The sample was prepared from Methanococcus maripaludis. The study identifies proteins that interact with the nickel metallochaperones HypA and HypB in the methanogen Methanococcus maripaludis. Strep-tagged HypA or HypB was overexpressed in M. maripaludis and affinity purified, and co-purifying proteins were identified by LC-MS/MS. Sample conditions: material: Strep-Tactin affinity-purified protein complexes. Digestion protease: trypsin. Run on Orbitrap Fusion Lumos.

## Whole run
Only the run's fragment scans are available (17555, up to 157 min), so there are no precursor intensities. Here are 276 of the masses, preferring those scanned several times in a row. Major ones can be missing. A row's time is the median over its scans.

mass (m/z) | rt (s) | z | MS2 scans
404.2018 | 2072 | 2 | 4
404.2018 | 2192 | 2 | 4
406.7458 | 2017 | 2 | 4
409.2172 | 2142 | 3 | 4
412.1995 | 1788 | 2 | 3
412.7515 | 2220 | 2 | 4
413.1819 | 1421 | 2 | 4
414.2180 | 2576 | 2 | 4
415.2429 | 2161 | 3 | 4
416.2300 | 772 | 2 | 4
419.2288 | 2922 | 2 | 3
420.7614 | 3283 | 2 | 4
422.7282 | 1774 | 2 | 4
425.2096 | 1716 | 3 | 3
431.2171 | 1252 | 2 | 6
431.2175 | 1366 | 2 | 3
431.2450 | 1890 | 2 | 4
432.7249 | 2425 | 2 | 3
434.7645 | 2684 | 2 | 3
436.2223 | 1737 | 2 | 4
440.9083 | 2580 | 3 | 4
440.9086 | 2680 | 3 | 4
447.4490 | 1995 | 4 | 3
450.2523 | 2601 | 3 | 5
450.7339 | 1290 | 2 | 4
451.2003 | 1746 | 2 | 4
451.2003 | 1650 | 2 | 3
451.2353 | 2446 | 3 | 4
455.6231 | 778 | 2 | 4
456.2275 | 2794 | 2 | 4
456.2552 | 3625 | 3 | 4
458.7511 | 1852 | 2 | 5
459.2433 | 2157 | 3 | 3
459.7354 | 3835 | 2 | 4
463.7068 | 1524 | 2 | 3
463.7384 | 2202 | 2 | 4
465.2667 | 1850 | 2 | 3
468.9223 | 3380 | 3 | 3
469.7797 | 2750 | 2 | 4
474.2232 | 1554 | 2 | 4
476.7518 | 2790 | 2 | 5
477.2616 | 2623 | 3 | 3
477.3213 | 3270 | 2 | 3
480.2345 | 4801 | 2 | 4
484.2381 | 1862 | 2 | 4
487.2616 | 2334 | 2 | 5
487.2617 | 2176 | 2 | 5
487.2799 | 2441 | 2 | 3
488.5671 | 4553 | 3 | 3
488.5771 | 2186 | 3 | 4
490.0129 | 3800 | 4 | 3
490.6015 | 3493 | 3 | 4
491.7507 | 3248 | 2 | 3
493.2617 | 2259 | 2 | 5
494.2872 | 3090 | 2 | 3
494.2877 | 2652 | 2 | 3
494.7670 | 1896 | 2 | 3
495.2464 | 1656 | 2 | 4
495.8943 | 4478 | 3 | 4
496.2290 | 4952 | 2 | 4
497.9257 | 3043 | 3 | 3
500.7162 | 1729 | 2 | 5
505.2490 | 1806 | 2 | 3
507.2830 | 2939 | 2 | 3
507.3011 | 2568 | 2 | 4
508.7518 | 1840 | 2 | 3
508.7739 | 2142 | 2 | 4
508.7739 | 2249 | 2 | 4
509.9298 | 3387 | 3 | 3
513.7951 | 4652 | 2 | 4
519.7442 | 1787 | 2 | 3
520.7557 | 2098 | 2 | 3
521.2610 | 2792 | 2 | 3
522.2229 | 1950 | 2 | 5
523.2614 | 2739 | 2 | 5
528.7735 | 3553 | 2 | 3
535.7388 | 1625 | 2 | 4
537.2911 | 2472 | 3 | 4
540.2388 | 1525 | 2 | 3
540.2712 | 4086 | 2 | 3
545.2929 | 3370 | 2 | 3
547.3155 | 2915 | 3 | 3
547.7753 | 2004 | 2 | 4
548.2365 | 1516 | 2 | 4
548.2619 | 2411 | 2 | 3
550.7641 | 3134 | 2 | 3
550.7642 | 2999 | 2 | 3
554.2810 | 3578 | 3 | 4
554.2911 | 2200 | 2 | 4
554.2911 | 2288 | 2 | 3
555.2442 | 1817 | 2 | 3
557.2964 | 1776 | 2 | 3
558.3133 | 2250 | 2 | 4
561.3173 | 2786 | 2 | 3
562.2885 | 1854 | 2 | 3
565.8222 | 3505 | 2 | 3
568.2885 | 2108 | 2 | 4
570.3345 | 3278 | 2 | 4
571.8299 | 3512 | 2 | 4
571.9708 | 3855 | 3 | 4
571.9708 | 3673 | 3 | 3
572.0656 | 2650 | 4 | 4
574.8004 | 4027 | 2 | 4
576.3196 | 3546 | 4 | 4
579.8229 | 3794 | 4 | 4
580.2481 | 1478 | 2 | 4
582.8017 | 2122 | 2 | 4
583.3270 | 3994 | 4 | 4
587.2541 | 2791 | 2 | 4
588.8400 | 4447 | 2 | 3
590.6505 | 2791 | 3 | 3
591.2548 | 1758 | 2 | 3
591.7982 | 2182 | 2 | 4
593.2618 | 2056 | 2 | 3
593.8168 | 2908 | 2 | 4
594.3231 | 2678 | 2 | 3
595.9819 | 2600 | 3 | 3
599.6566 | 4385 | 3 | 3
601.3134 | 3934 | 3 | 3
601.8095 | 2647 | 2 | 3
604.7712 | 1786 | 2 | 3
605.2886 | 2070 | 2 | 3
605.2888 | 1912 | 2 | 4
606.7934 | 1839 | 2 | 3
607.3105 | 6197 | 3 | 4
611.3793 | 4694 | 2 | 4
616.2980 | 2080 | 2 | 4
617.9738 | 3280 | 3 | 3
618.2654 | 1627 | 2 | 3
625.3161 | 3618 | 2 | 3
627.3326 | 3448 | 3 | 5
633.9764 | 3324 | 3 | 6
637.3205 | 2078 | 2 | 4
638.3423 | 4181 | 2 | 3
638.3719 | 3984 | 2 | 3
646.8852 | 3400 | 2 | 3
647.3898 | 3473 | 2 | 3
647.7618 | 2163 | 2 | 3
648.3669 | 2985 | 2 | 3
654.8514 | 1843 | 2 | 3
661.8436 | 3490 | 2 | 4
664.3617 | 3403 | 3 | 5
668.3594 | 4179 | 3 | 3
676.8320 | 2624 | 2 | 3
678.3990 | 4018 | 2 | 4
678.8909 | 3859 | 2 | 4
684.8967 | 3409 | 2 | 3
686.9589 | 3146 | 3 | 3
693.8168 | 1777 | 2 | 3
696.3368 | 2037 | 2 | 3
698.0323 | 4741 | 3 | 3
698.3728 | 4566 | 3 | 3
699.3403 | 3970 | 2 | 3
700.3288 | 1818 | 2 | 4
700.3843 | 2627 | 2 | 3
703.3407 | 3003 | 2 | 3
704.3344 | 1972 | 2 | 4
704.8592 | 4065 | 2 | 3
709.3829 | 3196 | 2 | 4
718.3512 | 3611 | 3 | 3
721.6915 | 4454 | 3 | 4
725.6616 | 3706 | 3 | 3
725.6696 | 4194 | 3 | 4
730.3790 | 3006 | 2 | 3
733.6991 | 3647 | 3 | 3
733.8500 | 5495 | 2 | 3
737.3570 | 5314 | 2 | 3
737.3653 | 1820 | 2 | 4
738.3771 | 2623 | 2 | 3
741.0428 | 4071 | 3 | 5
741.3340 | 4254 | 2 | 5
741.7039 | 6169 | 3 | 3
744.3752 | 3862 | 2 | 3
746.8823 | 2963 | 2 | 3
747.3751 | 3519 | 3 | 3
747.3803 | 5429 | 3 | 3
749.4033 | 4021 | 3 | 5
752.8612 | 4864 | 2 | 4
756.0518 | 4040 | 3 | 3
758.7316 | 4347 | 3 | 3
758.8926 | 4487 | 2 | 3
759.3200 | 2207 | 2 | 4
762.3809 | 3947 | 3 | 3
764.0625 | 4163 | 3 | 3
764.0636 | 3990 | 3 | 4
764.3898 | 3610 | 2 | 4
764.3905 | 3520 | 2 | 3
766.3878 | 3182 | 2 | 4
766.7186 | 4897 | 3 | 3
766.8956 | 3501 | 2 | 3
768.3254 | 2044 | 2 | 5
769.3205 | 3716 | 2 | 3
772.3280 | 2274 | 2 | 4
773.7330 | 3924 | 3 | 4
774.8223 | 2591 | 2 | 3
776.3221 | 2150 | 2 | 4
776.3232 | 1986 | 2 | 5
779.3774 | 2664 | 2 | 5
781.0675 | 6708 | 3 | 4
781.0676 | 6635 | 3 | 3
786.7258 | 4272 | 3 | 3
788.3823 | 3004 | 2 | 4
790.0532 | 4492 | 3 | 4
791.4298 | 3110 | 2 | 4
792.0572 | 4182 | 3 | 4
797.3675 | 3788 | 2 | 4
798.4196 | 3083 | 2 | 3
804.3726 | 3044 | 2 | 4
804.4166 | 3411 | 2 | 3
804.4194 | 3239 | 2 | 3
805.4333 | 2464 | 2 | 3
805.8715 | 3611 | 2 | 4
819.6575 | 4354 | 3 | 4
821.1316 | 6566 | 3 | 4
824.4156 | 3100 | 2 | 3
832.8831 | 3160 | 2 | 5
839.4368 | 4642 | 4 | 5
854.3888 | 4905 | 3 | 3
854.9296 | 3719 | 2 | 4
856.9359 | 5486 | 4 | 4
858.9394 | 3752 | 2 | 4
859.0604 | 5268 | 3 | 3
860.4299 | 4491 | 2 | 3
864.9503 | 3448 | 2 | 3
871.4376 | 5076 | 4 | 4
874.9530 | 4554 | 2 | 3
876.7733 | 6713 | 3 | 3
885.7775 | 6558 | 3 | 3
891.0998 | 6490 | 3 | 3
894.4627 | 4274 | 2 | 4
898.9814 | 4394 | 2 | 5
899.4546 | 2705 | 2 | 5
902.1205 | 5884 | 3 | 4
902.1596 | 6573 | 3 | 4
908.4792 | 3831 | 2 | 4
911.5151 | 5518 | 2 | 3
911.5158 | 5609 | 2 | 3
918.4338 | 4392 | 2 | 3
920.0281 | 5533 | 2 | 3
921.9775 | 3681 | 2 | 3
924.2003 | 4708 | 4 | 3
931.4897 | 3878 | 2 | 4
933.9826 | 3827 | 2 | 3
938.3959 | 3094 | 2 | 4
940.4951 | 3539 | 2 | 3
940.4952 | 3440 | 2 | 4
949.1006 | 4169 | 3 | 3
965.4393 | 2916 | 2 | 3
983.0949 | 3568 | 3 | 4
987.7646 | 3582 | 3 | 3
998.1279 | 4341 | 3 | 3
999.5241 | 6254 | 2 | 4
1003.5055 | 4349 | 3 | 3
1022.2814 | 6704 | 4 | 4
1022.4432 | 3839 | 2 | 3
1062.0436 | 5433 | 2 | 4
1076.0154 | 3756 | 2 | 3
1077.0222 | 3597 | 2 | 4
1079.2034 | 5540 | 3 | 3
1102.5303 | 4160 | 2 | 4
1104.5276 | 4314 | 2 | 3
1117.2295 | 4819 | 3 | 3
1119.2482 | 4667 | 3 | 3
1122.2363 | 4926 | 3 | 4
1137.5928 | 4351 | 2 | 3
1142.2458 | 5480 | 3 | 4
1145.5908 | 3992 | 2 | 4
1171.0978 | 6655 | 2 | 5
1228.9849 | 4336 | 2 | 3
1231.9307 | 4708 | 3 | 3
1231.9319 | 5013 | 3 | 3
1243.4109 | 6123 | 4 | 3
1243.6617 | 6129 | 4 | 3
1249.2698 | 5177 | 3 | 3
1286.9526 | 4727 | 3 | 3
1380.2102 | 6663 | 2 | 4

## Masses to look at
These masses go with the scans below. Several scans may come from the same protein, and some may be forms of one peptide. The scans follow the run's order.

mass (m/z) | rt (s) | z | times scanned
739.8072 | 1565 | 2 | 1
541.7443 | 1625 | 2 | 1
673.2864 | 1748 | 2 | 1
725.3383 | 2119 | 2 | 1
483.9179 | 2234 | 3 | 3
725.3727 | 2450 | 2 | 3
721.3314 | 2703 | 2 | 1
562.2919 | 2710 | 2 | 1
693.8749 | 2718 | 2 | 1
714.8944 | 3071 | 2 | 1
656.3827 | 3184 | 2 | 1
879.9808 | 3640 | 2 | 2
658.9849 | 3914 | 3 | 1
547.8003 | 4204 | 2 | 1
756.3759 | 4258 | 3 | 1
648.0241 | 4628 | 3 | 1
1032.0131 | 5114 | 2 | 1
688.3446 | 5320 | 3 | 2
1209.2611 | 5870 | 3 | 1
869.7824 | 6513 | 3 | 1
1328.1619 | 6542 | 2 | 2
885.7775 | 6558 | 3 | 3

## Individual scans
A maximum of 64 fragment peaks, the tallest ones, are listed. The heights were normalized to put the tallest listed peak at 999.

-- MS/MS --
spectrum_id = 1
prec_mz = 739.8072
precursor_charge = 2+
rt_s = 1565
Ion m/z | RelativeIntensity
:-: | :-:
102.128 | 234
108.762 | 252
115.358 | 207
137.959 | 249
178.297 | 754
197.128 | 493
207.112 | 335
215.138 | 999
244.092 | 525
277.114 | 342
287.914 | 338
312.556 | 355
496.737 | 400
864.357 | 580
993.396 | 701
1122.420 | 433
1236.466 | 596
Interpretation: ELNEENEEESEK
Estimated confidence: 90%
From: Helix-hairpin-helix motif:DEAD/DEAH box helicase:Helicase, C-terminal:Helix-hairpin-helix DNA-binding, class 1:ERCC4 domain (MMP1395, Q6LXF6)
Fragment assignments: 864.357 [y7] | 993.396 [y8 +E] | 1236.466 [y10 +NE] | 215.138 [a2]

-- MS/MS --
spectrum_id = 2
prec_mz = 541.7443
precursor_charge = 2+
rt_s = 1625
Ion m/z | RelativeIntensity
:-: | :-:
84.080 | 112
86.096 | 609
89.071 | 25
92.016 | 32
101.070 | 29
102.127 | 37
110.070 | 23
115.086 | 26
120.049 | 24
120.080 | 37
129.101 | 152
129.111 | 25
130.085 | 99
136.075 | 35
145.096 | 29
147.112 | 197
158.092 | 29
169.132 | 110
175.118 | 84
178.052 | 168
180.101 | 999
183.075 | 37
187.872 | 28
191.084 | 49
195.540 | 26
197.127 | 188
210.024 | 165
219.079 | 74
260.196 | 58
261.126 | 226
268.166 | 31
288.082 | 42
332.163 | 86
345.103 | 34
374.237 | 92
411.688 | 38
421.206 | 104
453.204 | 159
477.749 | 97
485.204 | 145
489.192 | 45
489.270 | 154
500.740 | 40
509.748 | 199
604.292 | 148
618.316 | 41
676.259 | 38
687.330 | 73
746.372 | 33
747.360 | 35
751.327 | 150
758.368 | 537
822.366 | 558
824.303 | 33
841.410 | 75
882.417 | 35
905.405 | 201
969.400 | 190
Interpretation: IM(ox)AM(ox)DDNIK
Estimated confidence: 99%
From: Helix-hairpin-helix motif:DEAD/DEAH box helicase:Helicase, C-terminal:Helix-hairpin-helix DNA-binding, class 1:ERCC4 domain (MMP1395, Q6LXF6)
Fragment assignments: 147.112 [y1 +K] | 260.196 [y2 +I] | 374.237 [y3 +N] | 489.270 [y4 +D] | 604.292 [y5 +D] | 751.327 [y6 +M(ox)] | 822.366 [y7 +A] | 411.688 [y7^2] | 969.400 [y8 +M(ox)] | 485.204 [y8^2] | 261.126 [b2 +IM(ox)] | 332.163 [b3 +A] | 129.101 [y1-18] | 130.085 [y1-17] | 687.330 [y6-64] | 758.368 [y7-64] | 905.405 [y8-64] | 453.204 [y8-64^2] | 197.127 [b2-64] | 268.166 [b3-64] | 509.748 [parent-64^2] | 345.103 [internal DDN] | 84.080 [imm K-17] | 86.096 [imm L/I]

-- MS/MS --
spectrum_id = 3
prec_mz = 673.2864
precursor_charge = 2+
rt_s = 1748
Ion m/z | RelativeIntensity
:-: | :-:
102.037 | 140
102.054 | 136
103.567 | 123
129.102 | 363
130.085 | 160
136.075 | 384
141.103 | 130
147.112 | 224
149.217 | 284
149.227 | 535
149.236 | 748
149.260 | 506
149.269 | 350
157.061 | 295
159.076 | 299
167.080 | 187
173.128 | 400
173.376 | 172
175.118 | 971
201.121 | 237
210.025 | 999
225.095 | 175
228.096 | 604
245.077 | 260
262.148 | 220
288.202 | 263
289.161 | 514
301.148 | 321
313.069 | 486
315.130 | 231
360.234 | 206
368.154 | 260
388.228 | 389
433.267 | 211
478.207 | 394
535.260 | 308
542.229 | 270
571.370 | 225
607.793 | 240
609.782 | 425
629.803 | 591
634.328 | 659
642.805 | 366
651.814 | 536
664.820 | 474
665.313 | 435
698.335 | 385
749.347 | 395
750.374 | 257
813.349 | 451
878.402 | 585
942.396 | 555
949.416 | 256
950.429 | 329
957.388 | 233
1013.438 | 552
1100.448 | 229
Interpretation: GTSSAEDYM(ox)VGGR
Estimated confidence: 99%
From: SSS family solute:Na+ symporter (H0S71_05285, A0A8T4CNG3)
Fragment assignments: 175.118 [y1 +R] | 289.161 [y3 +GG] | 388.228 [y4 +V] | 535.260 [y5 +M(ox)] | 698.335 [y6 +Y] | 813.349 [y7 +D] | 942.396 [y8 +E] | 1013.438 [y9 +A] | 1100.448 [y10 +S] | 159.076 [b2 +GT] | 634.328 [y6-64] | 542.229 [y10-17^2] | 228.096 [b3-18] | 315.130 [b4-18] | 102.054 [imm E] | 136.075 [imm Y]

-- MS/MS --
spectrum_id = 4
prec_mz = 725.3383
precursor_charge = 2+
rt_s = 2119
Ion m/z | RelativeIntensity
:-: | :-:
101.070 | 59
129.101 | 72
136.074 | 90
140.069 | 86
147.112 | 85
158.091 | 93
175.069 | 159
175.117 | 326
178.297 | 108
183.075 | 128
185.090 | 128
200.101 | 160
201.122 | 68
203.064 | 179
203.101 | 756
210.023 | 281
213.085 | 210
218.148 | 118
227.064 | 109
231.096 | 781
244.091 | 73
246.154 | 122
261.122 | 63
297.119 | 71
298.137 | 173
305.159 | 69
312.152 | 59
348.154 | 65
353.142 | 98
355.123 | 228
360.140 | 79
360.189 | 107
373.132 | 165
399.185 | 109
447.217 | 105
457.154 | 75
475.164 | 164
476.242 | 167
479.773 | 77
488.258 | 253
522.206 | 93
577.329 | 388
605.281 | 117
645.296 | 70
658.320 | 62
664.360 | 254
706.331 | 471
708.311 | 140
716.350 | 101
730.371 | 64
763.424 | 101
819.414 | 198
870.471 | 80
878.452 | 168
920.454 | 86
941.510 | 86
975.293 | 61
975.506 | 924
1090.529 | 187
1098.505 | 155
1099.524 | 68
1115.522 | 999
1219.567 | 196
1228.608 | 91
Interpretation: TEEDPDVSPYVAK
Estimated confidence: 99%
From: Helix-hairpin-helix motif:DEAD/DEAH box helicase:Helicase, C-terminal:Helix-hairpin-helix DNA-binding, class 1:ERCC4 domain (MMP1395, Q6LXF6)
Fragment assignments: 147.112 [y1 +K] | 218.148 [y2 +A] | 577.329 [y5 +PYV] | 664.360 [y6 +S] | 763.424 [y7 +V] | 878.452 [y8 +D] | 975.506 [y9 +P] | 488.258 [y9^2] | 1090.529 [y10 +D] | 1219.567 [y11 +E] | 231.096 [b2 +TE] | 360.140 [b3 +E] | 475.164 [b4 +D] | 129.101 [y1-18] | 201.122 [y2-17] | 213.085 [b2-18] | 457.154 [b4-18] | 203.101 [a2] | 185.090 [internal SP] | 261.122 [internal PY] | 312.152 [internal PDV] | 348.154 [internal SPY] | 360.189 [internal PYV] | 399.185 [internal PDVS] | 447.217 [internal VSPY] | 136.074 [imm Y]

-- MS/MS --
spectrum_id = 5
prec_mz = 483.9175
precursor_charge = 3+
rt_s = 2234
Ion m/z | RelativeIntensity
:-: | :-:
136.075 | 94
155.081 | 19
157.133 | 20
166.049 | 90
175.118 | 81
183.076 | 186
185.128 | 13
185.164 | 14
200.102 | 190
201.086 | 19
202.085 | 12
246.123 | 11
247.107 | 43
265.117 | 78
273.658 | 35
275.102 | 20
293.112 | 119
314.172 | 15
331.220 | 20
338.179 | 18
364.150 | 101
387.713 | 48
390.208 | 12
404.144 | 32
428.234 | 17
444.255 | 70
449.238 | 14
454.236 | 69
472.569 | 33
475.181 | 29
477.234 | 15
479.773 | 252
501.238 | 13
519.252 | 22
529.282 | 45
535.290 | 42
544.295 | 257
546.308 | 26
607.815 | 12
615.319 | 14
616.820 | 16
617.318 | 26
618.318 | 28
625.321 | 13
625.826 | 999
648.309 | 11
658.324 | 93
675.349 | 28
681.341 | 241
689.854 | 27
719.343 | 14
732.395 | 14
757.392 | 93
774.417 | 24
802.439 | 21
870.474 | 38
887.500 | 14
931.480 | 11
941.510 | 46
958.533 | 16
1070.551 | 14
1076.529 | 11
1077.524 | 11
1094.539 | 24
Interpretation: AQYEALVETNRR
Estimated confidence: 99%
Fragment assignments: 175.118 [y1 +R] | 331.220 [y2 +R] | 546.308 [y4 +TN] | 273.658 [y4^2] | 675.349 [y5 +E] | 338.179 [y5^2] | 774.417 [y6 +V] | 387.713 [y6^2] | 887.500 [y7 +L] | 444.255 [y7^2] | 958.533 [y8 +A] | 479.773 [y8^2] | 544.295 [y9^2 +E] | 625.826 [y10^2 +Y] | 689.854 [y11^2 +Q] | 200.102 [b2 +AQ] | 428.234 [y3-17] | 529.282 [y4-17] | 870.474 [y7-17] | 941.510 [y8-17] | 1070.551 [y9-17] | 535.290 [y9-18^2] | 616.820 [y10-18^2] | 617.318 [y10-17^2] | 681.341 [y11-17^2] | 183.076 [b2-17] | 475.181 [b4-17] | 757.392 [b7-18] | 157.133 [internal AL-28] | 185.128 [internal AL] | 201.086 [internal EA] | 265.117 [internal YE-28] | 275.102 [internal YE-18] | 293.112 [internal YE] | 314.172 [internal EAL] | 364.150 [internal YEA] | 477.234 [internal YEAL] | 501.238 [internal ETNR] | 136.075 [imm Y]

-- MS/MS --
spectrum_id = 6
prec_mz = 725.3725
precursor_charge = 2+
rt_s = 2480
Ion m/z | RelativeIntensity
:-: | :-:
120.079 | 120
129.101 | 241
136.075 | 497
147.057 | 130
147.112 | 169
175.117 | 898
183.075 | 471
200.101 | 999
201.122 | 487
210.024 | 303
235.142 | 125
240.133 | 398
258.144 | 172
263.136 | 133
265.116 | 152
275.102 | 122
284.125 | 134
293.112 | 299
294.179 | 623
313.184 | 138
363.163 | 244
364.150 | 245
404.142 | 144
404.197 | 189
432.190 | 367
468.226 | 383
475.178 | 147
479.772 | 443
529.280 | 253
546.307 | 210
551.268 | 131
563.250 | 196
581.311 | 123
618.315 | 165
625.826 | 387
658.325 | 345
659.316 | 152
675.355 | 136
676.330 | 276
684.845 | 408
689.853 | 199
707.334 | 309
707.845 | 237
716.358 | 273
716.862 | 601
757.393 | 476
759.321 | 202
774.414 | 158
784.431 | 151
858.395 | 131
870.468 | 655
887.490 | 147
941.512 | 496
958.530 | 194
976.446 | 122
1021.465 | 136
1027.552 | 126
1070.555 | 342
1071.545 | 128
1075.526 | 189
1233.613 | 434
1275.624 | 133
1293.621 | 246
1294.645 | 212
Same neutral mass as scan 5, in a different charge state, but 4 min later. The peaks in common include scan 5's y4, y5, y6, y7, y8, y8^2, y10^2 and y11^2.
Interpretation: AQYEALVETNRR
Estimated confidence: 99%
Fragment assignments: 175.117 [y1 +R] | 546.307 [y4 +TNR] | 675.355 [y5 +E] | 774.414 [y6 +V] | 887.490 [y7 +L] | 958.530 [y8 +A] | 479.772 [y8^2] | 625.826 [y10^2 +YE] | 689.853 [y11^2 +Q] | 200.101 [b2 +AQ] | 363.163 [b3 +Y] | 563.250 [b5 +EA] | 676.330 [b6 +L] | 1275.624 [b11] | 529.280 [y4-17] | 870.468 [y7-17] | 941.512 [y8-17] | 1070.555 [y9-17] | 1233.613 [y10-17] | 183.075 [b2-17] | 475.178 [b4-17] | 658.325 [b6-18] | 757.393 [b7-18] | 716.358 [parent-18^2] | 716.862 [parent-17^2] | 265.116 [internal YE-28] | 275.102 [internal YE-18] | 293.112 [internal YE] | 364.150 [internal YEA] | 136.075 [imm Y]

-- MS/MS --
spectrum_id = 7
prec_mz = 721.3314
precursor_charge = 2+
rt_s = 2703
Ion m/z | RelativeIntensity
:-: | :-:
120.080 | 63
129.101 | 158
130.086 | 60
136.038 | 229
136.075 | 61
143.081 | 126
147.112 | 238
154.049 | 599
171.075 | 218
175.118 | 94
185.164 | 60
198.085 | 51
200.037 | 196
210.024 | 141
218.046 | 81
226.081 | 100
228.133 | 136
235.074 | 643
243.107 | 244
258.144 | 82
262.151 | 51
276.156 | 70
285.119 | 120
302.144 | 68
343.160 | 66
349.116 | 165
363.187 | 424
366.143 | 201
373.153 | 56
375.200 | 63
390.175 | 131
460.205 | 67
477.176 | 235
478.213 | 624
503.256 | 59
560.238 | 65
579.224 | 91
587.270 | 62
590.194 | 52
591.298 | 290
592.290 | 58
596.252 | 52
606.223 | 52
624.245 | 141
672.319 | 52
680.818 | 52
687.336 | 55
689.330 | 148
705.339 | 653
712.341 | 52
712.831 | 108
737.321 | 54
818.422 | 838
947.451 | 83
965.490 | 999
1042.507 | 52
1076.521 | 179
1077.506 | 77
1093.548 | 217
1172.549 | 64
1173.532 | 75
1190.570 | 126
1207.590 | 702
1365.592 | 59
Interpretation: SM(ox)NQFLNIDSEK
Estimated confidence: 99%
From: Helix-hairpin-helix motif:DEAD/DEAH box helicase:Helicase, C-terminal:Helix-hairpin-helix DNA-binding, class 1:ERCC4 domain (MMP1395, Q6LXF6)
Fragment assignments: 147.112 [y1 +K] | 276.156 [y2 +E] | 363.187 [y3 +S] | 478.213 [y4 +D] | 591.298 [y5 +I] | 705.339 [y6 +N] | 818.422 [y7 +L] | 965.490 [y8 +F] | 1093.548 [y9 +Q] | 1207.590 [y10 +N] | 235.074 [b2 +SM(ox)] | 349.116 [b3 +N] | 477.176 [b4 +Q] | 624.245 [b5 +F] | 737.321 [b6 +L] | 129.101 [y1-18] | 130.086 [y1-17] | 258.144 [y2-18] | 460.205 [y4-18] | 1076.521 [y9-17] | 1190.570 [y10-17] | 171.075 [b2-64] | 285.119 [b3-64] | 689.330 [parent-64^2] | 228.133 [internal LN] | 243.107 [internal NQ] | 343.160 [internal NID] | 375.200 [internal FLN] | 390.175 [internal NQF] | 503.256 [internal NQFL] | 120.080 [imm F]

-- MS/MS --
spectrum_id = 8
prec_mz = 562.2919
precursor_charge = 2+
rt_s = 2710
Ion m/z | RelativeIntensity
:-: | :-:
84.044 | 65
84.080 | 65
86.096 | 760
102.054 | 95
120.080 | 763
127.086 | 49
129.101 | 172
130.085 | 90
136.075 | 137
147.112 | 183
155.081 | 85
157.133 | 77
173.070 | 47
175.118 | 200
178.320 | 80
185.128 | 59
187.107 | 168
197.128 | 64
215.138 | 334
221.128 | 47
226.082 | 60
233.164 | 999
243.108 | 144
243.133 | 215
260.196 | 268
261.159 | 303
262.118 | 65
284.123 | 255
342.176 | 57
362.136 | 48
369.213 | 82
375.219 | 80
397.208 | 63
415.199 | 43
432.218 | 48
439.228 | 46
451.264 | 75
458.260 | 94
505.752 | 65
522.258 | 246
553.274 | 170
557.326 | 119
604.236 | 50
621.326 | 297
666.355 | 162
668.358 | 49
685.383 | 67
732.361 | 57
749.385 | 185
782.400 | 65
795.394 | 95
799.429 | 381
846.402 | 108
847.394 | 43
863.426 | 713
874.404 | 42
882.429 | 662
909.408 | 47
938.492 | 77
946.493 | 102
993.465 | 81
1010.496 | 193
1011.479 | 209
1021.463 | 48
Interpretation: LFNQVM(ox)DLK
Estimated confidence: 99%
From: Helix-hairpin-helix motif:DEAD/DEAH box helicase:Helicase, C-terminal:Helix-hairpin-helix DNA-binding, class 1:ERCC4 domain (MMP1395, Q6LXF6)
Fragment assignments: 147.112 [y1 +K] | 260.196 [y2 +L] | 375.219 [y3 +D] | 522.258 [y4 +M(ox)] | 621.326 [y5 +V] | 749.385 [y6 +Q] | 863.426 [y7 +N] | 432.218 [y7^2] | 1010.496 [y8 +F] | 505.752 [y8^2] | 261.159 [b2 +LF] | 129.101 [y1-18] | 130.085 [y1-17] | 458.260 [y4-64] | 557.326 [y5-64] | 685.383 [y6-64] | 732.361 [y6-17] | 799.429 [y7-64] | 846.402 [y7-17] | 946.493 [y8-64] | 993.465 [y8-17] | 233.164 [a2] | 243.108 [internal NQ] | 262.118 [internal FN] | 342.176 [internal NQV] | 362.136 [internal VM(ox)D] | 84.044 [imm Q-17] | 84.080 [imm K-17] | 86.096 [imm L/I] | 120.080 [imm F]

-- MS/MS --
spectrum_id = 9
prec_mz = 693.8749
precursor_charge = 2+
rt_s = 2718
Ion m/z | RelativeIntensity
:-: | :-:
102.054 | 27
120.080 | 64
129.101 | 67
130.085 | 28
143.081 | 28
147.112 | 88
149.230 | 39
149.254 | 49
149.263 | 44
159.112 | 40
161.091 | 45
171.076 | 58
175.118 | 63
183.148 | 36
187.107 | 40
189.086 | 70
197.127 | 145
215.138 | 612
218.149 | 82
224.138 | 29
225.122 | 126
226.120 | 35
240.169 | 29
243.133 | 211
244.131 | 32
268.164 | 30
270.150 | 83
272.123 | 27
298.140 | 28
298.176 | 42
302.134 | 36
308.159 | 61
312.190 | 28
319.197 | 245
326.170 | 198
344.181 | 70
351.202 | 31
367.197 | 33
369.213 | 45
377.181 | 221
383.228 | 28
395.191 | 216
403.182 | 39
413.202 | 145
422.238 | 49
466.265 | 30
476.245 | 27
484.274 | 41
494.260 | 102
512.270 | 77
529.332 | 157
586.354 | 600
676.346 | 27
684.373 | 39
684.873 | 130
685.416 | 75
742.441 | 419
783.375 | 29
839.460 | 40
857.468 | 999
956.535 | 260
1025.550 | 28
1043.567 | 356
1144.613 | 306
Interpretation: ELTSVDGVGPITAK
Estimated confidence: 99%
From: Helix-hairpin-helix motif:DEAD/DEAH box helicase:Helicase, C-terminal:Helix-hairpin-helix DNA-binding, class 1:ERCC4 domain (MMP1395, Q6LXF6)
Fragment assignments: 147.112 [y1 +K] | 218.149 [y2 +A] | 319.197 [y3 +T] | 529.332 [y5 +PI] | 586.354 [y6 +G] | 685.416 [y7 +V] | 742.441 [y8 +G] | 857.468 [y9 +D] | 956.535 [y10 +V] | 1043.567 [y11 +S] | 1144.613 [y12 +T] | 243.133 [b2 +EL] | 344.181 [b3 +T] | 129.101 [y1-18] | 130.085 [y1-17] | 839.460 [y9-18] | 1025.550 [y11-18] | 225.122 [b2-18] | 326.170 [b3-18] | 413.202 [b4-18] | 512.270 [b5-18] | 102.054 [a1] | 215.138 [a2] | 684.873 [parent-18^2] | 159.112 [internal SV-28] | 161.091 [internal TS-28] | 171.076 [internal TS-18] | 187.107 [internal SV] | 189.086 [internal TS] | 268.164 [internal GPI] | 272.123 [internal VDG] | 302.134 [internal SVD] | 312.190 [internal PIT] | 369.213 [internal GPIT] | 383.228 [internal PITA] | 403.182 [internal TSVD]

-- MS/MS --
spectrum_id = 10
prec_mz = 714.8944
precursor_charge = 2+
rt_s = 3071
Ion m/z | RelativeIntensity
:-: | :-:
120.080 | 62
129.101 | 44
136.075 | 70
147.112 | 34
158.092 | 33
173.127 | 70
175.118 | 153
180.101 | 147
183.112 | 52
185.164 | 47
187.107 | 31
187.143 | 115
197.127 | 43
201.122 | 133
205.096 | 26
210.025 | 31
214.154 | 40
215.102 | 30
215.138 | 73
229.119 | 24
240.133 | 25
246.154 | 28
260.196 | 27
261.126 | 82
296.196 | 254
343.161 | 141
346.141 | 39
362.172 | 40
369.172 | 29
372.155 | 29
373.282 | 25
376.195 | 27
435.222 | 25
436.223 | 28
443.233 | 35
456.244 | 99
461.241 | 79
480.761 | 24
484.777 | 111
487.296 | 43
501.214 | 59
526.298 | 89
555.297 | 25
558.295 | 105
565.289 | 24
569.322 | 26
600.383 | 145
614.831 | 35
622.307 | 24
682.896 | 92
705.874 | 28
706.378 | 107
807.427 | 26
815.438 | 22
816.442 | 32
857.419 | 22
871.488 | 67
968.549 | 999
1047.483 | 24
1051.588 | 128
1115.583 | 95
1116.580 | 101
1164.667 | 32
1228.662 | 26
Interpretation: no confident match

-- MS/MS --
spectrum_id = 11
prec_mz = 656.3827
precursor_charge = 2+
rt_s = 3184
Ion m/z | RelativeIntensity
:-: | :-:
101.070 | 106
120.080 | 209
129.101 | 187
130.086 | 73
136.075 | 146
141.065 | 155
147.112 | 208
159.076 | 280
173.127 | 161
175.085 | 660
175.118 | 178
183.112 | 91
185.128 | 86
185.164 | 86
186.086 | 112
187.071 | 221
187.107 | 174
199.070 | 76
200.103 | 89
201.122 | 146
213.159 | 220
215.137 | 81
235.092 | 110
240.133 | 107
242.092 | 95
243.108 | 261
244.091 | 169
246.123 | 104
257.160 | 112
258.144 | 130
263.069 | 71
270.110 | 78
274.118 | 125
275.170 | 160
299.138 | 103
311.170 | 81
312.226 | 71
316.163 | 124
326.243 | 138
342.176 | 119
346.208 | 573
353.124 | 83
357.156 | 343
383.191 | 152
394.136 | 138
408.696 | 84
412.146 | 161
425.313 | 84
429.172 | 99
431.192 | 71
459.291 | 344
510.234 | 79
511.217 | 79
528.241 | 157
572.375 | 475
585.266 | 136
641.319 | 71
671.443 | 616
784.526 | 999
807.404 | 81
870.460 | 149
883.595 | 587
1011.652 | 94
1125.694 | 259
Interpretation: GEGGQVIVLIAQK
Estimated confidence: 99%
From: Helix-hairpin-helix motif:DEAD/DEAH box helicase:Helicase, C-terminal:Helix-hairpin-helix DNA-binding, class 1:ERCC4 domain (MMP1395, Q6LXF6)
Fragment assignments: 147.112 [y1 +K] | 275.170 [y2 +Q] | 346.208 [y3 +A] | 459.291 [y4 +I] | 572.375 [y5 +L] | 671.443 [y6 +V] | 784.526 [y7 +I] | 883.595 [y8 +V] | 1011.652 [y9 +Q] | 1125.694 [y11 +GG] | 187.071 [b2 +GE] | 244.091 [b3 +G] | 429.172 [b5 +GQ] | 528.241 [b6 +V] | 641.319 [b7 +I] | 129.101 [y1-18] | 130.086 [y1-17] | 257.160 [y2-18] | 258.144 [y2-17] | 412.146 [b5-17] | 510.234 [b6-18] | 511.217 [b6-17] | 159.076 [a2] | 185.128 [internal IA] | 185.164 [internal VI-28] | 186.086 [internal GQ] | 200.103 [internal AQ] | 213.159 [internal VI] | 243.108 [internal GGQ] | 312.226 [internal VIV] | 326.243 [internal IVL] | 342.176 [internal GGQV] | 425.313 [internal VIVL] | 101.070 [imm Q]

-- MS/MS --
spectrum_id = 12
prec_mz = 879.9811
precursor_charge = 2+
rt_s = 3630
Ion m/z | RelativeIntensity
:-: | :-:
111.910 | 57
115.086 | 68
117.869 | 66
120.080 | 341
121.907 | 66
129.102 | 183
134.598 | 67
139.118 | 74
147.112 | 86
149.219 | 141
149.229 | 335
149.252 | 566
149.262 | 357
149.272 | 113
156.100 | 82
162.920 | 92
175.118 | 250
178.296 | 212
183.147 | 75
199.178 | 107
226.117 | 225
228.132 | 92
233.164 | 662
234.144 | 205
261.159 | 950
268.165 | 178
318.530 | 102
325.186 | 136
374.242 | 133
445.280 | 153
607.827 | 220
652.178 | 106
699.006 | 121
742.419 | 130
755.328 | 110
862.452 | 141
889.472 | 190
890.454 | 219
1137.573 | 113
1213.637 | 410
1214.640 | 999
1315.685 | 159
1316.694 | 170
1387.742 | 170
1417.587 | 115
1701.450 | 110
Interpretation: IFIATPQVAENDIISK
Estimated confidence: 90%
From: Helix-hairpin-helix motif:DEAD/DEAH box helicase:Helicase, C-terminal:Helix-hairpin-helix DNA-binding, class 1:ERCC4 domain (MMP1395, Q6LXF6)
Fragment assignments: 147.112 [y1 +K] | 234.144 [y2 +S] | 1213.637 [y11] | 261.159 [b2 +IF] | 374.242 [b3 +I] | 445.280 [b4 +A] | 129.102 [y1-18] | 233.164 [a2] | 325.186 [internal PQV] | 120.080 [imm F]

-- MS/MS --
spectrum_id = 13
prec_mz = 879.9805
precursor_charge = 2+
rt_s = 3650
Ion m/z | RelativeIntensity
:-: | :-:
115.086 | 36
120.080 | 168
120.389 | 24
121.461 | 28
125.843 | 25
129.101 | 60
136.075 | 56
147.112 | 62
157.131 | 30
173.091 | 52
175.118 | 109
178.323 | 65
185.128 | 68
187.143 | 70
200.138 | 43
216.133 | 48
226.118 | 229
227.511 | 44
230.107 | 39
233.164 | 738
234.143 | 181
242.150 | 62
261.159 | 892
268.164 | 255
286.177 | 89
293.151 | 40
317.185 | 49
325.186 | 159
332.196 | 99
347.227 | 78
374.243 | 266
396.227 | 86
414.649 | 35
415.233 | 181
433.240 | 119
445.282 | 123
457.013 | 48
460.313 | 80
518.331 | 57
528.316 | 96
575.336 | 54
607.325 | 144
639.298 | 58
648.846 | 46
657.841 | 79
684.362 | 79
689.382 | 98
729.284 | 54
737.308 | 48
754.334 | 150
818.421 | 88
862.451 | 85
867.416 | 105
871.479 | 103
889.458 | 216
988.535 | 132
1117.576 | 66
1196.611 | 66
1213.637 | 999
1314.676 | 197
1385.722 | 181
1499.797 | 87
The same precursor as scan 12 and at about the same time. The peaks in common include scan 12's b2, b3, b4, y1, y2 and y11.
Interpretation: IFIATPQVAENDIISK
Estimated confidence: 99%
From: Helix-hairpin-helix motif:DEAD/DEAH box helicase:Helicase, C-terminal:Helix-hairpin-helix DNA-binding, class 1:ERCC4 domain (MMP1395, Q6LXF6)
Fragment assignments: 147.112 [y1 +K] | 234.143 [y2 +S] | 347.227 [y3 +I] | 460.313 [y4 +I] | 575.336 [y5 +D] | 689.382 [y6 +N] | 818.421 [y7 +E] | 889.458 [y8 +A] | 988.535 [y9 +V] | 1213.637 [y11 +PQ] | 607.325 [y11^2] | 1314.676 [y12 +T] | 657.841 [y12^2] | 1385.722 [y13 +A] | 261.159 [b2 +IF] | 374.243 [b3 +I] | 445.282 [b4 +A] | 129.101 [y1-18] | 216.133 [y2-18] | 1196.611 [y11-17] | 648.846 [y12-18^2] | 684.362 [y13-18^2] | 528.316 [b5-18] | 233.164 [a2] | 871.479 [parent-17^2] | 173.091 [internal AT] | 185.128 [internal IA] | 226.118 [internal PQ] | 268.164 [internal IAT-18] | 286.177 [internal IAT] | 325.186 [internal PQV] | 332.196 [internal FIA] | 433.240 [internal FIAT] | 120.080 [imm F]

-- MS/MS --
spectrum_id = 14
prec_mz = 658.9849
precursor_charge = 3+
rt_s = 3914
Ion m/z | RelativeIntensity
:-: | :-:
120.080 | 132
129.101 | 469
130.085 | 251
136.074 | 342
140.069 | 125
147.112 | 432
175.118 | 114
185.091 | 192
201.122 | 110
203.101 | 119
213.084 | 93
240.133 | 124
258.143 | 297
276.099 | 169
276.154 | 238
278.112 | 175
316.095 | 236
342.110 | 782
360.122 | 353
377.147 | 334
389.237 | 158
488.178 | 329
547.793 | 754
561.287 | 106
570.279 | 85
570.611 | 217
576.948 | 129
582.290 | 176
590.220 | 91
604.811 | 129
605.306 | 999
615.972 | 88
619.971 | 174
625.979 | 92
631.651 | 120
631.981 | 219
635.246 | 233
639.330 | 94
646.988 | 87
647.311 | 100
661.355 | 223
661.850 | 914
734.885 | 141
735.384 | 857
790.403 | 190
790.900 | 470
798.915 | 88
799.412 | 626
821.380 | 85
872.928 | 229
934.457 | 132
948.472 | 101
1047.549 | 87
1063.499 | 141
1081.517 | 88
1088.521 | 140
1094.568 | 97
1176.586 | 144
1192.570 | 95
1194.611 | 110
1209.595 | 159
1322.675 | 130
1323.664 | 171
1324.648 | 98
Interpretation: no confident match

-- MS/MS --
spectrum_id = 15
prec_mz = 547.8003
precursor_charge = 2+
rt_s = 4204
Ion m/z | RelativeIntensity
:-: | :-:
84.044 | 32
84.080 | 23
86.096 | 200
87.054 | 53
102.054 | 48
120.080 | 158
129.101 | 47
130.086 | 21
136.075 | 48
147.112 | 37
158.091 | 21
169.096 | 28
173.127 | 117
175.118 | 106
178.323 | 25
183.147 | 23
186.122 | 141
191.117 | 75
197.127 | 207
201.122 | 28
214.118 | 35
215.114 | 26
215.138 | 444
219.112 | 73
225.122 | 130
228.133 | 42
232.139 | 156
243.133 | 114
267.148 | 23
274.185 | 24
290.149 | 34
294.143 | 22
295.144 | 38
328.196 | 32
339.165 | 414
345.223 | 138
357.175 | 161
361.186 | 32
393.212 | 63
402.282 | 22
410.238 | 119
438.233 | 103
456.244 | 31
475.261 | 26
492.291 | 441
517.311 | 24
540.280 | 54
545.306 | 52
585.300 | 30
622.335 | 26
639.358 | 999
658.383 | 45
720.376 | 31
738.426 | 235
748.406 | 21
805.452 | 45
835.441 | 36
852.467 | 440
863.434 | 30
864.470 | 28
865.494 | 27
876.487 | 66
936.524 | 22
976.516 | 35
Interpretation: ELNVFFLGR
Estimated confidence: 99%
From: Iron-sulfur cluster carrier protein (MMP0704, Q6LZC5)
Fragment assignments: 175.118 [y1 +R] | 232.139 [y2 +G] | 345.223 [y3 +L] | 492.291 [y4 +F] | 639.358 [y5 +F] | 738.426 [y6 +V] | 852.467 [y7 +N] | 243.133 [b2 +EL] | 357.175 [b3 +N] | 456.244 [b4 +V] | 158.091 [y1-17] | 215.114 [y2-17] | 328.196 [y3-17] | 475.261 [y4-17] | 622.335 [y5-17] | 835.441 [y7-17] | 225.122 [b2-18] | 339.165 [b3-18] | 438.233 [b4-18] | 585.300 [b5-18] | 102.054 [a1] | 215.138 [a2] | 186.122 [internal NV-28] | 214.118 [internal NV] | 228.133 [internal LN] | 267.148 [internal FF-28] | 295.144 [internal FF] | 361.186 [internal NVF] | 84.044 [imm E-18] | 86.096 [imm L/I] | 87.054 [imm N] | 120.080 [imm F]

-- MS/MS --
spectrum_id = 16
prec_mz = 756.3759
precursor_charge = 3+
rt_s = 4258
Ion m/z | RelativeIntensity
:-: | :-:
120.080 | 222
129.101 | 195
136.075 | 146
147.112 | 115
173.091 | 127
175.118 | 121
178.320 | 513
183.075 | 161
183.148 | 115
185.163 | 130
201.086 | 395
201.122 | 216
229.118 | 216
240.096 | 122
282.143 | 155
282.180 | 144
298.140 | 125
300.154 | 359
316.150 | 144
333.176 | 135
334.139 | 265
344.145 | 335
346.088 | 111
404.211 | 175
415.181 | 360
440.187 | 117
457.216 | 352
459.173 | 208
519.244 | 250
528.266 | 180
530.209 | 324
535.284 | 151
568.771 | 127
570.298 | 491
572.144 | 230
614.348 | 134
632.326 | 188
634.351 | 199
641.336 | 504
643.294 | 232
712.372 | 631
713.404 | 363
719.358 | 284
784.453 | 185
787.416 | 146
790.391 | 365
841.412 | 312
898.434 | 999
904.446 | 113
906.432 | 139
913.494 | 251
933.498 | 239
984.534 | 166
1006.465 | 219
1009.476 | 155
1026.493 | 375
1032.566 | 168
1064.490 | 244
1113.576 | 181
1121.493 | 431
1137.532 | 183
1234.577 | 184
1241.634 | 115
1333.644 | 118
Interpretation: TKLEAAVAEAEQQGEAALND(-h2o)AR
Estimated confidence: 85%
Fragment assignments: 175.118 [y1 +R] | 457.216 [y4 +ND(-h2o)A] | 570.298 [y5 +L] | 641.336 [y6 +A] | 712.372 [y7 +A] | 841.412 [y8 +E] | 898.434 [y9 +G] | 1026.493 [y10 +Q] | 614.348 [b6] | 784.453 [b8 +VA] | 913.494 [b9 +E] | 984.534 [b10 +A] | 1113.576 [b11 +E] | 1241.634 [b12 +Q] | 440.187 [y4-17] | 1137.532 [y11-17] | 568.771 [y11-18^2] | 282.143 [internal VAE-18] | 300.154 [internal VAE]

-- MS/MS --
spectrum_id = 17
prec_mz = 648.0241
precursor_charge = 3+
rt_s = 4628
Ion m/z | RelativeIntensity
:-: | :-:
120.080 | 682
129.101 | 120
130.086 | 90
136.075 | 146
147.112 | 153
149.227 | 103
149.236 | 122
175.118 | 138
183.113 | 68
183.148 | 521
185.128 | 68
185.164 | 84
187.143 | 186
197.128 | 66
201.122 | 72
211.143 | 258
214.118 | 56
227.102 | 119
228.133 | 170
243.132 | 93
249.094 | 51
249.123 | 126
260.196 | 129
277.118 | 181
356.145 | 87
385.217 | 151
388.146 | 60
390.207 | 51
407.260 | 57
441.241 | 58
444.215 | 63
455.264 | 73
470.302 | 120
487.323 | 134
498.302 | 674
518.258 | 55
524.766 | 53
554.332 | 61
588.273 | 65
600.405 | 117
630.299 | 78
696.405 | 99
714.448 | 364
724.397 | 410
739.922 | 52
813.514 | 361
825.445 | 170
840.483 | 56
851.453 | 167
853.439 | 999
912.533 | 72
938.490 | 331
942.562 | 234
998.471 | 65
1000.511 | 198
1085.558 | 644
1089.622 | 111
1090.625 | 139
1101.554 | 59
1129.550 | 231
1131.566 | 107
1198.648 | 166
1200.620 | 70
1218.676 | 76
Interpretation: RVELPEEFEVNLNLLK
Estimated confidence: 99%
From: Helix-hairpin-helix motif:DEAD/DEAH box helicase:Helicase, C-terminal:Helix-hairpin-helix DNA-binding, class 1:ERCC4 domain (MMP1395, Q6LXF6)
Fragment assignments: 147.112 [y1 +K] | 260.196 [y2 +L] | 187.143 [y3^2 +L] | 487.323 [y4 +N] | 600.405 [y5 +L] | 714.448 [y6 +N] | 813.514 [y7 +V] | 407.260 [y7^2] | 942.562 [y8 +E] | 1089.622 [y9 +F] | 1218.676 [y10 +E] | 385.217 [b3 +RVE] | 498.302 [b4 +L] | 724.397 [b6 +PE] | 853.439 [b7 +E] | 1000.511 [b8 +F] | 1129.550 [b9 +E] | 129.101 [y1-18] | 130.086 [y1-17] | 470.302 [y4-17] | 120.080 [b2-17^2] | 696.405 [a6] | 825.445 [a7] | 1101.554 [a9] | 183.148 [internal LP-28] | 211.143 [internal LP] | 214.118 [internal VN] | 227.102 [internal PE] | 228.133 [internal NL] | 243.132 [internal EL] | 249.123 [internal EF-28] | 277.118 [internal EF] | 356.145 [internal PEE] | 441.241 [internal VNLN] | 1090.625 [y9 isotope]

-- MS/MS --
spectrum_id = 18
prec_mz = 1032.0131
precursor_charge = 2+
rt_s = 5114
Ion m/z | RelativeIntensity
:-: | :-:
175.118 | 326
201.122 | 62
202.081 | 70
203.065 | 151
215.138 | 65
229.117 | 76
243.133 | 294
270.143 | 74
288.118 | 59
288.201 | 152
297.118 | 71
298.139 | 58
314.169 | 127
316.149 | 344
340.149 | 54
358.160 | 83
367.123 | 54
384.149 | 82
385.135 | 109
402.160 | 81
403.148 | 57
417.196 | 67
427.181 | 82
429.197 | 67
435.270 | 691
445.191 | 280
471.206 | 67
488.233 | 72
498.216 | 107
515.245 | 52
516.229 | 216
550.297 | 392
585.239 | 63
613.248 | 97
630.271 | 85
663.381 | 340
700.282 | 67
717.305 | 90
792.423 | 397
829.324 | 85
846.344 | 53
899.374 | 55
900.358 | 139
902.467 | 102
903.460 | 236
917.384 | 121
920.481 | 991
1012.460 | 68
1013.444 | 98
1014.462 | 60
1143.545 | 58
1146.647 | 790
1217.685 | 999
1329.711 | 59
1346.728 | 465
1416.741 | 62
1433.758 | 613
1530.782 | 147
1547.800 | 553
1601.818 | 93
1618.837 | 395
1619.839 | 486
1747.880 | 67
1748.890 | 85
Interpretation: SDLEANSEALIQEIDFLR
Estimated confidence: 99%
Fragment assignments: 175.118 [y1 +R] | 288.201 [y2 +L] | 435.270 [y3 +F] | 550.297 [y4 +D] | 663.381 [y5 +I] | 792.423 [y6 +E] | 920.481 [y7 +Q] | 1146.647 [y9 +LI] | 1217.685 [y10 +A] | 1346.728 [y11 +E] | 1433.758 [y12 +S] | 1547.800 [y13 +N] | 1618.837 [y14 +A] | 1747.880 [y15 +E] | 203.065 [b2 +SD] | 316.149 [b3 +L] | 445.191 [b4 +E] | 516.229 [b5 +A] | 630.271 [b6 +N] | 717.305 [b7 +S] | 846.344 [b8 +E] | 917.384 [b9 +A] | 1143.545 [b11 +LI] | 902.467 [y7-18] | 903.460 [y7-17] | 1329.711 [y11-17] | 1416.741 [y12-17] | 1530.782 [y13-17] | 1601.818 [y14-17] | 298.139 [b3-18] | 427.181 [b4-18] | 498.216 [b5-18] | 613.248 [b6-17] | 700.282 [b7-17] | 829.324 [b8-17] | 899.374 [b9-18] | 900.358 [b9-17] | 1012.460 [b10-18] | 1013.444 [b10-17] | 417.196 [a4] | 488.233 [a5] | 201.122 [internal DL-28] | 202.081 [internal NS] | 215.138 [internal LE-28] | 229.117 [internal DL] | 243.133 [internal LE] | 288.118 [internal SEA] | 314.169 [internal LEA] | 340.149 [internal DLE-18] | 358.160 [internal DLE] | 402.160 [internal EANS] | 429.197 [internal DLEA] | 1619.839 [y14 isotope] | 1748.890 [y15 isotope]

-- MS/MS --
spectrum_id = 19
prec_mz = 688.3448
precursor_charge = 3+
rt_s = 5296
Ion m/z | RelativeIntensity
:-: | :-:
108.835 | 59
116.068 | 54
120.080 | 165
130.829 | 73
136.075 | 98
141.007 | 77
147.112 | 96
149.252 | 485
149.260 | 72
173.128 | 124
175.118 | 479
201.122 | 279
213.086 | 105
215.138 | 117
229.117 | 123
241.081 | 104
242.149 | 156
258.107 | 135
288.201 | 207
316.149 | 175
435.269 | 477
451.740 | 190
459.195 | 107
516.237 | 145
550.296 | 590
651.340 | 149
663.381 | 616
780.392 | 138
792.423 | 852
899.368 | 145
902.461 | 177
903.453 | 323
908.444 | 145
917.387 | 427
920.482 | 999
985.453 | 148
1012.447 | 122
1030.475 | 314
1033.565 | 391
Same neutral mass as scan 18, at another charge, but 3 min later. Shared peaks include scan 18's b9, y1, y2, y3, y4, y5, y6 and y7.
Interpretation: SDLEANSEALIQEIDFLR
Estimated confidence: 99%
Fragment assignments: 175.118 [y1 +R] | 288.201 [y2 +L] | 435.269 [y3 +F] | 550.296 [y4 +D] | 663.381 [y5 +I] | 792.423 [y6 +E] | 920.482 [y7 +Q] | 1033.565 [y8 +I] | 316.149 [b3 +SDL] | 917.387 [b9] | 1030.475 [b10 +L] | 902.461 [y7-18] | 903.453 [y7-17] | 451.740 [y7-18^2] | 899.368 [b9-18] | 1012.447 [b10-18] | 201.122 [internal DL-28] | 229.117 [internal DL] | 242.149 [internal IQ] | 258.107 [internal QE] | 120.080 [imm F]

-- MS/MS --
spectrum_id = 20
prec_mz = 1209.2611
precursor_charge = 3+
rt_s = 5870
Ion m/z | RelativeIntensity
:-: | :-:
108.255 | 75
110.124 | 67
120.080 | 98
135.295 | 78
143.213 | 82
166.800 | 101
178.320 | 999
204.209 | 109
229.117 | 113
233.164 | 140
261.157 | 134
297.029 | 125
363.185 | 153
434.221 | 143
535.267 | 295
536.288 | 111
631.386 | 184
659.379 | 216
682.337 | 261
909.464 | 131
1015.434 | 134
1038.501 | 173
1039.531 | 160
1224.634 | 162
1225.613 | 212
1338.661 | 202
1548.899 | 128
Interpretation: FLVEGLPDVGPVM(ox)AENLLDNFNSVENIFTASEK selected as M+1
Estimated confidence: 80%
From: Helix-hairpin-helix motif:DEAD/DEAH box helicase:Helicase, C-terminal:Helix-hairpin-helix DNA-binding, class 1:ERCC4 domain (MMP1395, Q6LXF6), if the peptide is right
Fragment assignments: 363.185 [y3 +SEK] | 434.221 [y4 +A] | 535.267 [y5 +T] | 682.337 [y6 +F] | 909.464 [y8 +NI] | 1038.501 [y9 +E] | 1338.661 [y12 +NSV] | 261.157 [b2 +FL] | 659.379 [b6] | 233.164 [a2] | 229.117 [internal VE] | 120.080 [imm F]

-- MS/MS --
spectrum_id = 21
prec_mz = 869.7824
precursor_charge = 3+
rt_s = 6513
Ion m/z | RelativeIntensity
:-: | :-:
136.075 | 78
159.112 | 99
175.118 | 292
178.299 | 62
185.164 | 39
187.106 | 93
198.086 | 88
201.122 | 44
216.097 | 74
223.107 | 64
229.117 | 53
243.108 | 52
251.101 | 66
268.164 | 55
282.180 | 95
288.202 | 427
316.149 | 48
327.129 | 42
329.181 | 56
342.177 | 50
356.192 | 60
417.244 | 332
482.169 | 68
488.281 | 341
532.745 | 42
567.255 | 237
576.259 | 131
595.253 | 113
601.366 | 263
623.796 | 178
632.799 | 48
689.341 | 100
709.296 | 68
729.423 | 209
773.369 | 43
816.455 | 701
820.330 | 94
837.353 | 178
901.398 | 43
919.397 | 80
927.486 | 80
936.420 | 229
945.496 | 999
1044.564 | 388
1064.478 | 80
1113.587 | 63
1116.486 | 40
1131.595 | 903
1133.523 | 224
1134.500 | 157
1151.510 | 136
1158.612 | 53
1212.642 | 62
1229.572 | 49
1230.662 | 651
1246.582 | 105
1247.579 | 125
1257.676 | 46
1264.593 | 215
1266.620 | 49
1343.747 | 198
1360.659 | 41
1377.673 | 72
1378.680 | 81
Interpretation: YSCQLNQVQSLIVSVESQLAEIR
Estimated confidence: 99%
Fragment assignments: 175.118 [y1 +R] | 288.202 [y2 +I] | 417.244 [y3 +E] | 488.281 [y4 +A] | 601.366 [y5 +L] | 729.423 [y6 +Q] | 816.455 [y7 +S] | 945.496 [y8 +E] | 1044.564 [y9 +V] | 1131.595 [y10 +S] | 1230.662 [y11 +V] | 1343.747 [y12 +I] | 251.101 [b2 +YS] | 482.169 [b4 +CQ] | 595.253 [b5 +L] | 709.296 [b6 +N] | 837.353 [b7 +Q] | 936.420 [b8 +V] | 1064.478 [b9 +Q] | 1151.510 [b10 +S] | 1264.593 [b11 +L] | 1377.673 [b12 +I] | 927.486 [y8-18] | 1113.587 [y10-18] | 1212.642 [y11-18] | 820.330 [b7-17] | 919.397 [b8-17] | 1246.582 [b11-18] | 1360.659 [b12-17] | 223.107 [a2] | 567.255 [a5] | 159.112 [internal VS-28] | 187.106 [internal VS] | 198.086 [internal QS-18] | 201.122 [internal SL] | 216.097 [internal QS] | 229.117 [internal VE] | 243.108 [internal NQ] | 316.149 [internal SVE] | 329.181 [internal QSL] | 342.177 [internal NQV] | 356.192 [internal QLN] | 136.075 [imm Y] | 1247.579 [b11-18 isotope] | 1378.680 [b12 isotope]

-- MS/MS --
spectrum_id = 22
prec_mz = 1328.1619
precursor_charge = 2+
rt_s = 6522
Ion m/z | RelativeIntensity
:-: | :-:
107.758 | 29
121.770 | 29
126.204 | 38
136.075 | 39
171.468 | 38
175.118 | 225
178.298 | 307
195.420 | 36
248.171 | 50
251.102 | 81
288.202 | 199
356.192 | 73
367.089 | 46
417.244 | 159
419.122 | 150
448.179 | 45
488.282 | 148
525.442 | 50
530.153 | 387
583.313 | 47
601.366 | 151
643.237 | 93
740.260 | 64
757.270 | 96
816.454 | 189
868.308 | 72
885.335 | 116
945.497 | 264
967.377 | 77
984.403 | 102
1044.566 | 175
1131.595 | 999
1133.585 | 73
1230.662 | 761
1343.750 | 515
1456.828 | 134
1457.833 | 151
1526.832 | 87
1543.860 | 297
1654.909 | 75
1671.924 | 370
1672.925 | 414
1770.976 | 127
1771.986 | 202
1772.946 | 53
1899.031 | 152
Relative to scan 21, this peptide measures about 47.98 Da heavier. Shared peaks include scan 21's y4, y5, y7, y8, y9, y10, y11 and y12. Moved by the same mass: scan 21's b4 to 530.153, b5 to 643.237, b6 to 757.270, b7 to 885.335, b8 to 984.403.
Interpretation: YSC(triox)QLNQVQSLIVSVESQLAEIR
Estimated confidence: 85%
Fragment assignments: 175.118 [y1 +R] | 288.202 [y2 +I] | 417.244 [y3 +E] | 488.282 [y4 +A] | 601.366 [y5 +L] | 816.454 [y7 +SQ] | 945.497 [y8 +E] | 1044.566 [y9 +V] | 1131.595 [y10 +S] | 1230.662 [y11 +V] | 1343.750 [y12 +I] | 1456.828 [y13 +L] | 1543.860 [y14 +S] | 1671.924 [y15 +Q] | 1770.976 [y16 +V] | 1899.031 [y17 +Q] | 251.102 [b2 +YS] | 530.153 [b4 +C(triox)Q] | 643.237 [b5 +L] | 757.270 [b6 +N] | 885.335 [b7 +Q] | 984.403 [b8 +V] | 1526.832 [y14-17] | 1654.909 [y15-17] | 740.260 [b6-17] | 868.308 [b7-17] | 967.377 [b8-17] | 356.192 [internal QLN] | 367.089 [internal SC(triox)Q] | 136.075 [imm Y] | 1457.833 [y13 isotope] | 1672.925 [y15 isotope] | 1771.986 [y16 isotope]

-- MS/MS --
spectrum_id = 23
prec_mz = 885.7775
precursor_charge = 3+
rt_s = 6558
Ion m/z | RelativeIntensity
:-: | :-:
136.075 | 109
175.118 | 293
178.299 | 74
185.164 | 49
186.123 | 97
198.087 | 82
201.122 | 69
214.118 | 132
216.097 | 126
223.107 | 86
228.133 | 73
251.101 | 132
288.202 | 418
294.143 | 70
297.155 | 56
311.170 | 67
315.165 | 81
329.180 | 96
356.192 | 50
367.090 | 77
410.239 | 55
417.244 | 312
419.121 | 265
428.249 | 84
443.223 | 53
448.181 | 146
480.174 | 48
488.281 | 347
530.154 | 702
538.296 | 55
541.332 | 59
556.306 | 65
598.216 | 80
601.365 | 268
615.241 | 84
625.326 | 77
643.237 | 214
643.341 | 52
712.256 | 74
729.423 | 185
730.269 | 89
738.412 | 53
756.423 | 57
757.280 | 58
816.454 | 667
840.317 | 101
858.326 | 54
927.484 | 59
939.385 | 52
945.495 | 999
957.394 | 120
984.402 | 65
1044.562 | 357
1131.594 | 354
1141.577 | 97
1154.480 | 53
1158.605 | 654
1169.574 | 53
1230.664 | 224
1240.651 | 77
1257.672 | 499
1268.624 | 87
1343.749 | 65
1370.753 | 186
Same neutral mass as scan 22, in a different charge state. Recurring here: that scan's y4, y5, y7, y8, y9, y10, y11 and y12.
Interpretation: YSC(triox)QLNQVQSLIVSVESQLAEIR
Estimated confidence: 85%
Fragment assignments: 175.118 [y1 +R] | 288.202 [y2 +I] | 417.244 [y3 +E] | 488.281 [y4 +A] | 601.365 [y5 +L] | 729.423 [y6 +Q] | 816.454 [y7 +S] | 945.495 [y8 +E] | 1044.562 [y9 +V] | 1131.594 [y10 +S] | 1230.664 [y11 +V] | 1343.749 [y12 +I] | 251.101 [b2 +YS] | 530.154 [b4 +C(triox)Q] | 643.237 [b5 +L] | 757.280 [b6 +N] | 984.402 [b8 +QV] | 927.484 [y8-18] | 223.107 [a2] | 615.241 [a5] | 198.087 [internal QS-18] | 201.122 [internal SL] | 216.097 [internal QS] | 228.133 [internal LN] | 297.155 [internal VQS-18] | 311.170 [internal QSL-18] | 315.165 [internal VQS] | 329.180 [internal QSL] | 356.192 [internal QLN] | 367.090 [internal SC(triox)Q] | 428.249 [internal VQSL] | 443.223 [internal QVQS] | 480.174 [internal SC(triox)QL] | 136.075 [imm Y]

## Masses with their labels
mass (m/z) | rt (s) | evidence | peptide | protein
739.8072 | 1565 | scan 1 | ELNEENEEESEK | Helix-hairpin-helix motif:DEAD/DEAH box helicase:Helicase, C-terminal:Helix-hairpin-helix DNA-binding, class 1:ERCC4 domain (Q6LXF6)
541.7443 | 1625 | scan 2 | IM(ox)AM(ox)DDNIK | Helix-hairpin-helix motif:DEAD/DEAH box helicase:Helicase, C-terminal:Helix-hairpin-helix DNA-binding, class 1:ERCC4 domain (Q6LXF6)
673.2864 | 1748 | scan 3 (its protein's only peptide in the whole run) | GTSSAEDYM(ox)VGGR | SSS family solute:Na+ symporter (A0A8T4CNG3) (rests on one peptide)
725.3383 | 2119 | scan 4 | TEEDPDVSPYVAK | Helix-hairpin-helix motif:DEAD/DEAH box helicase:Helicase, C-terminal:Helix-hairpin-helix DNA-binding, class 1:ERCC4 domain (Q6LXF6)
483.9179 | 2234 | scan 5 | AQYEALVETNRR | -
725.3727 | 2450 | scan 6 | AQYEALVETNRR | -
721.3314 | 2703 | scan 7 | SM(ox)NQFLNIDSEK | Helix-hairpin-helix motif:DEAD/DEAH box helicase:Helicase, C-terminal:Helix-hairpin-helix DNA-binding, class 1:ERCC4 domain (Q6LXF6)
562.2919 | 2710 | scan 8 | LFNQVM(ox)DLK | Helix-hairpin-helix motif:DEAD/DEAH box helicase:Helicase, C-terminal:Helix-hairpin-helix DNA-binding, class 1:ERCC4 domain (Q6LXF6)
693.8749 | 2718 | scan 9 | ELTSVDGVGPITAK | Helix-hairpin-helix motif:DEAD/DEAH box helicase:Helicase, C-terminal:Helix-hairpin-helix DNA-binding, class 1:ERCC4 domain (Q6LXF6)
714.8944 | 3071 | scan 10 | unknown | -
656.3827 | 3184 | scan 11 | GEGGQVIVLIAQK | Helix-hairpin-helix motif:DEAD/DEAH box helicase:Helicase, C-terminal:Helix-hairpin-helix DNA-binding, class 1:ERCC4 domain (Q6LXF6)
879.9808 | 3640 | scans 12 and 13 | IFIATPQVAENDIISK | Helix-hairpin-helix motif:DEAD/DEAH box helicase:Helicase, C-terminal:Helix-hairpin-helix DNA-binding, class 1:ERCC4 domain (Q6LXF6)
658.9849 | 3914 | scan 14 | unknown | -
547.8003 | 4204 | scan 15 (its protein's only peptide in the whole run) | ELNVFFLGR | MMP0704 (rests on one peptide)
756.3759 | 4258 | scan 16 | TKLEAAVAEAEQQGEAALND(-h2o)AR | -
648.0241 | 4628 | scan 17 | RVELPEEFEVNLNLLK | Helix-hairpin-helix motif:DEAD/DEAH box helicase:Helicase, C-terminal:Helix-hairpin-helix DNA-binding, class 1:ERCC4 domain (Q6LXF6)
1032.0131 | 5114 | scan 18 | SDLEANSEALIQEIDFLR | -
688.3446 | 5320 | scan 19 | SDLEANSEALIQEIDFLR | -
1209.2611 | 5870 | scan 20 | FLVEGLPDVGPVM(ox)AENLLDNFNSVENIFTASEK selected as M+1 (uncertain) | Helix-hairpin-helix motif:DEAD/DEAH box helicase:Helicase, C-terminal:Helix-hairpin-helix DNA-binding, class 1:ERCC4 domain (Q6LXF6), if the peptide is right
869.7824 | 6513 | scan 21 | YSCQLNQVQSLIVSVESQLAEIR | -
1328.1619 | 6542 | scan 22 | YSC(triox)QLNQVQSLIVSVESQLAEIR | -
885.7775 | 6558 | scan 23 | YSC(triox)QLNQVQSLIVSVESQLAEIR | -

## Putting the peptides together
- Scans 1, 2, 4, 7, 8, 9, 11, 12, 13 and 17: 9 peptides of Helix-hairpin-helix motif:DEAD/DEAH box helicase:Helicase, C-terminal:Helix-hairpin-helix DNA-binding, class 1:ERCC4 domain (MMP1395, Q6LXF6). These scans cover residues 76-87, 109-124, 191-203, 210-225, 258-266, 449-461, 495-506, 604-612 and 727-740 of its 752 residues. Scan 20 may belong here too.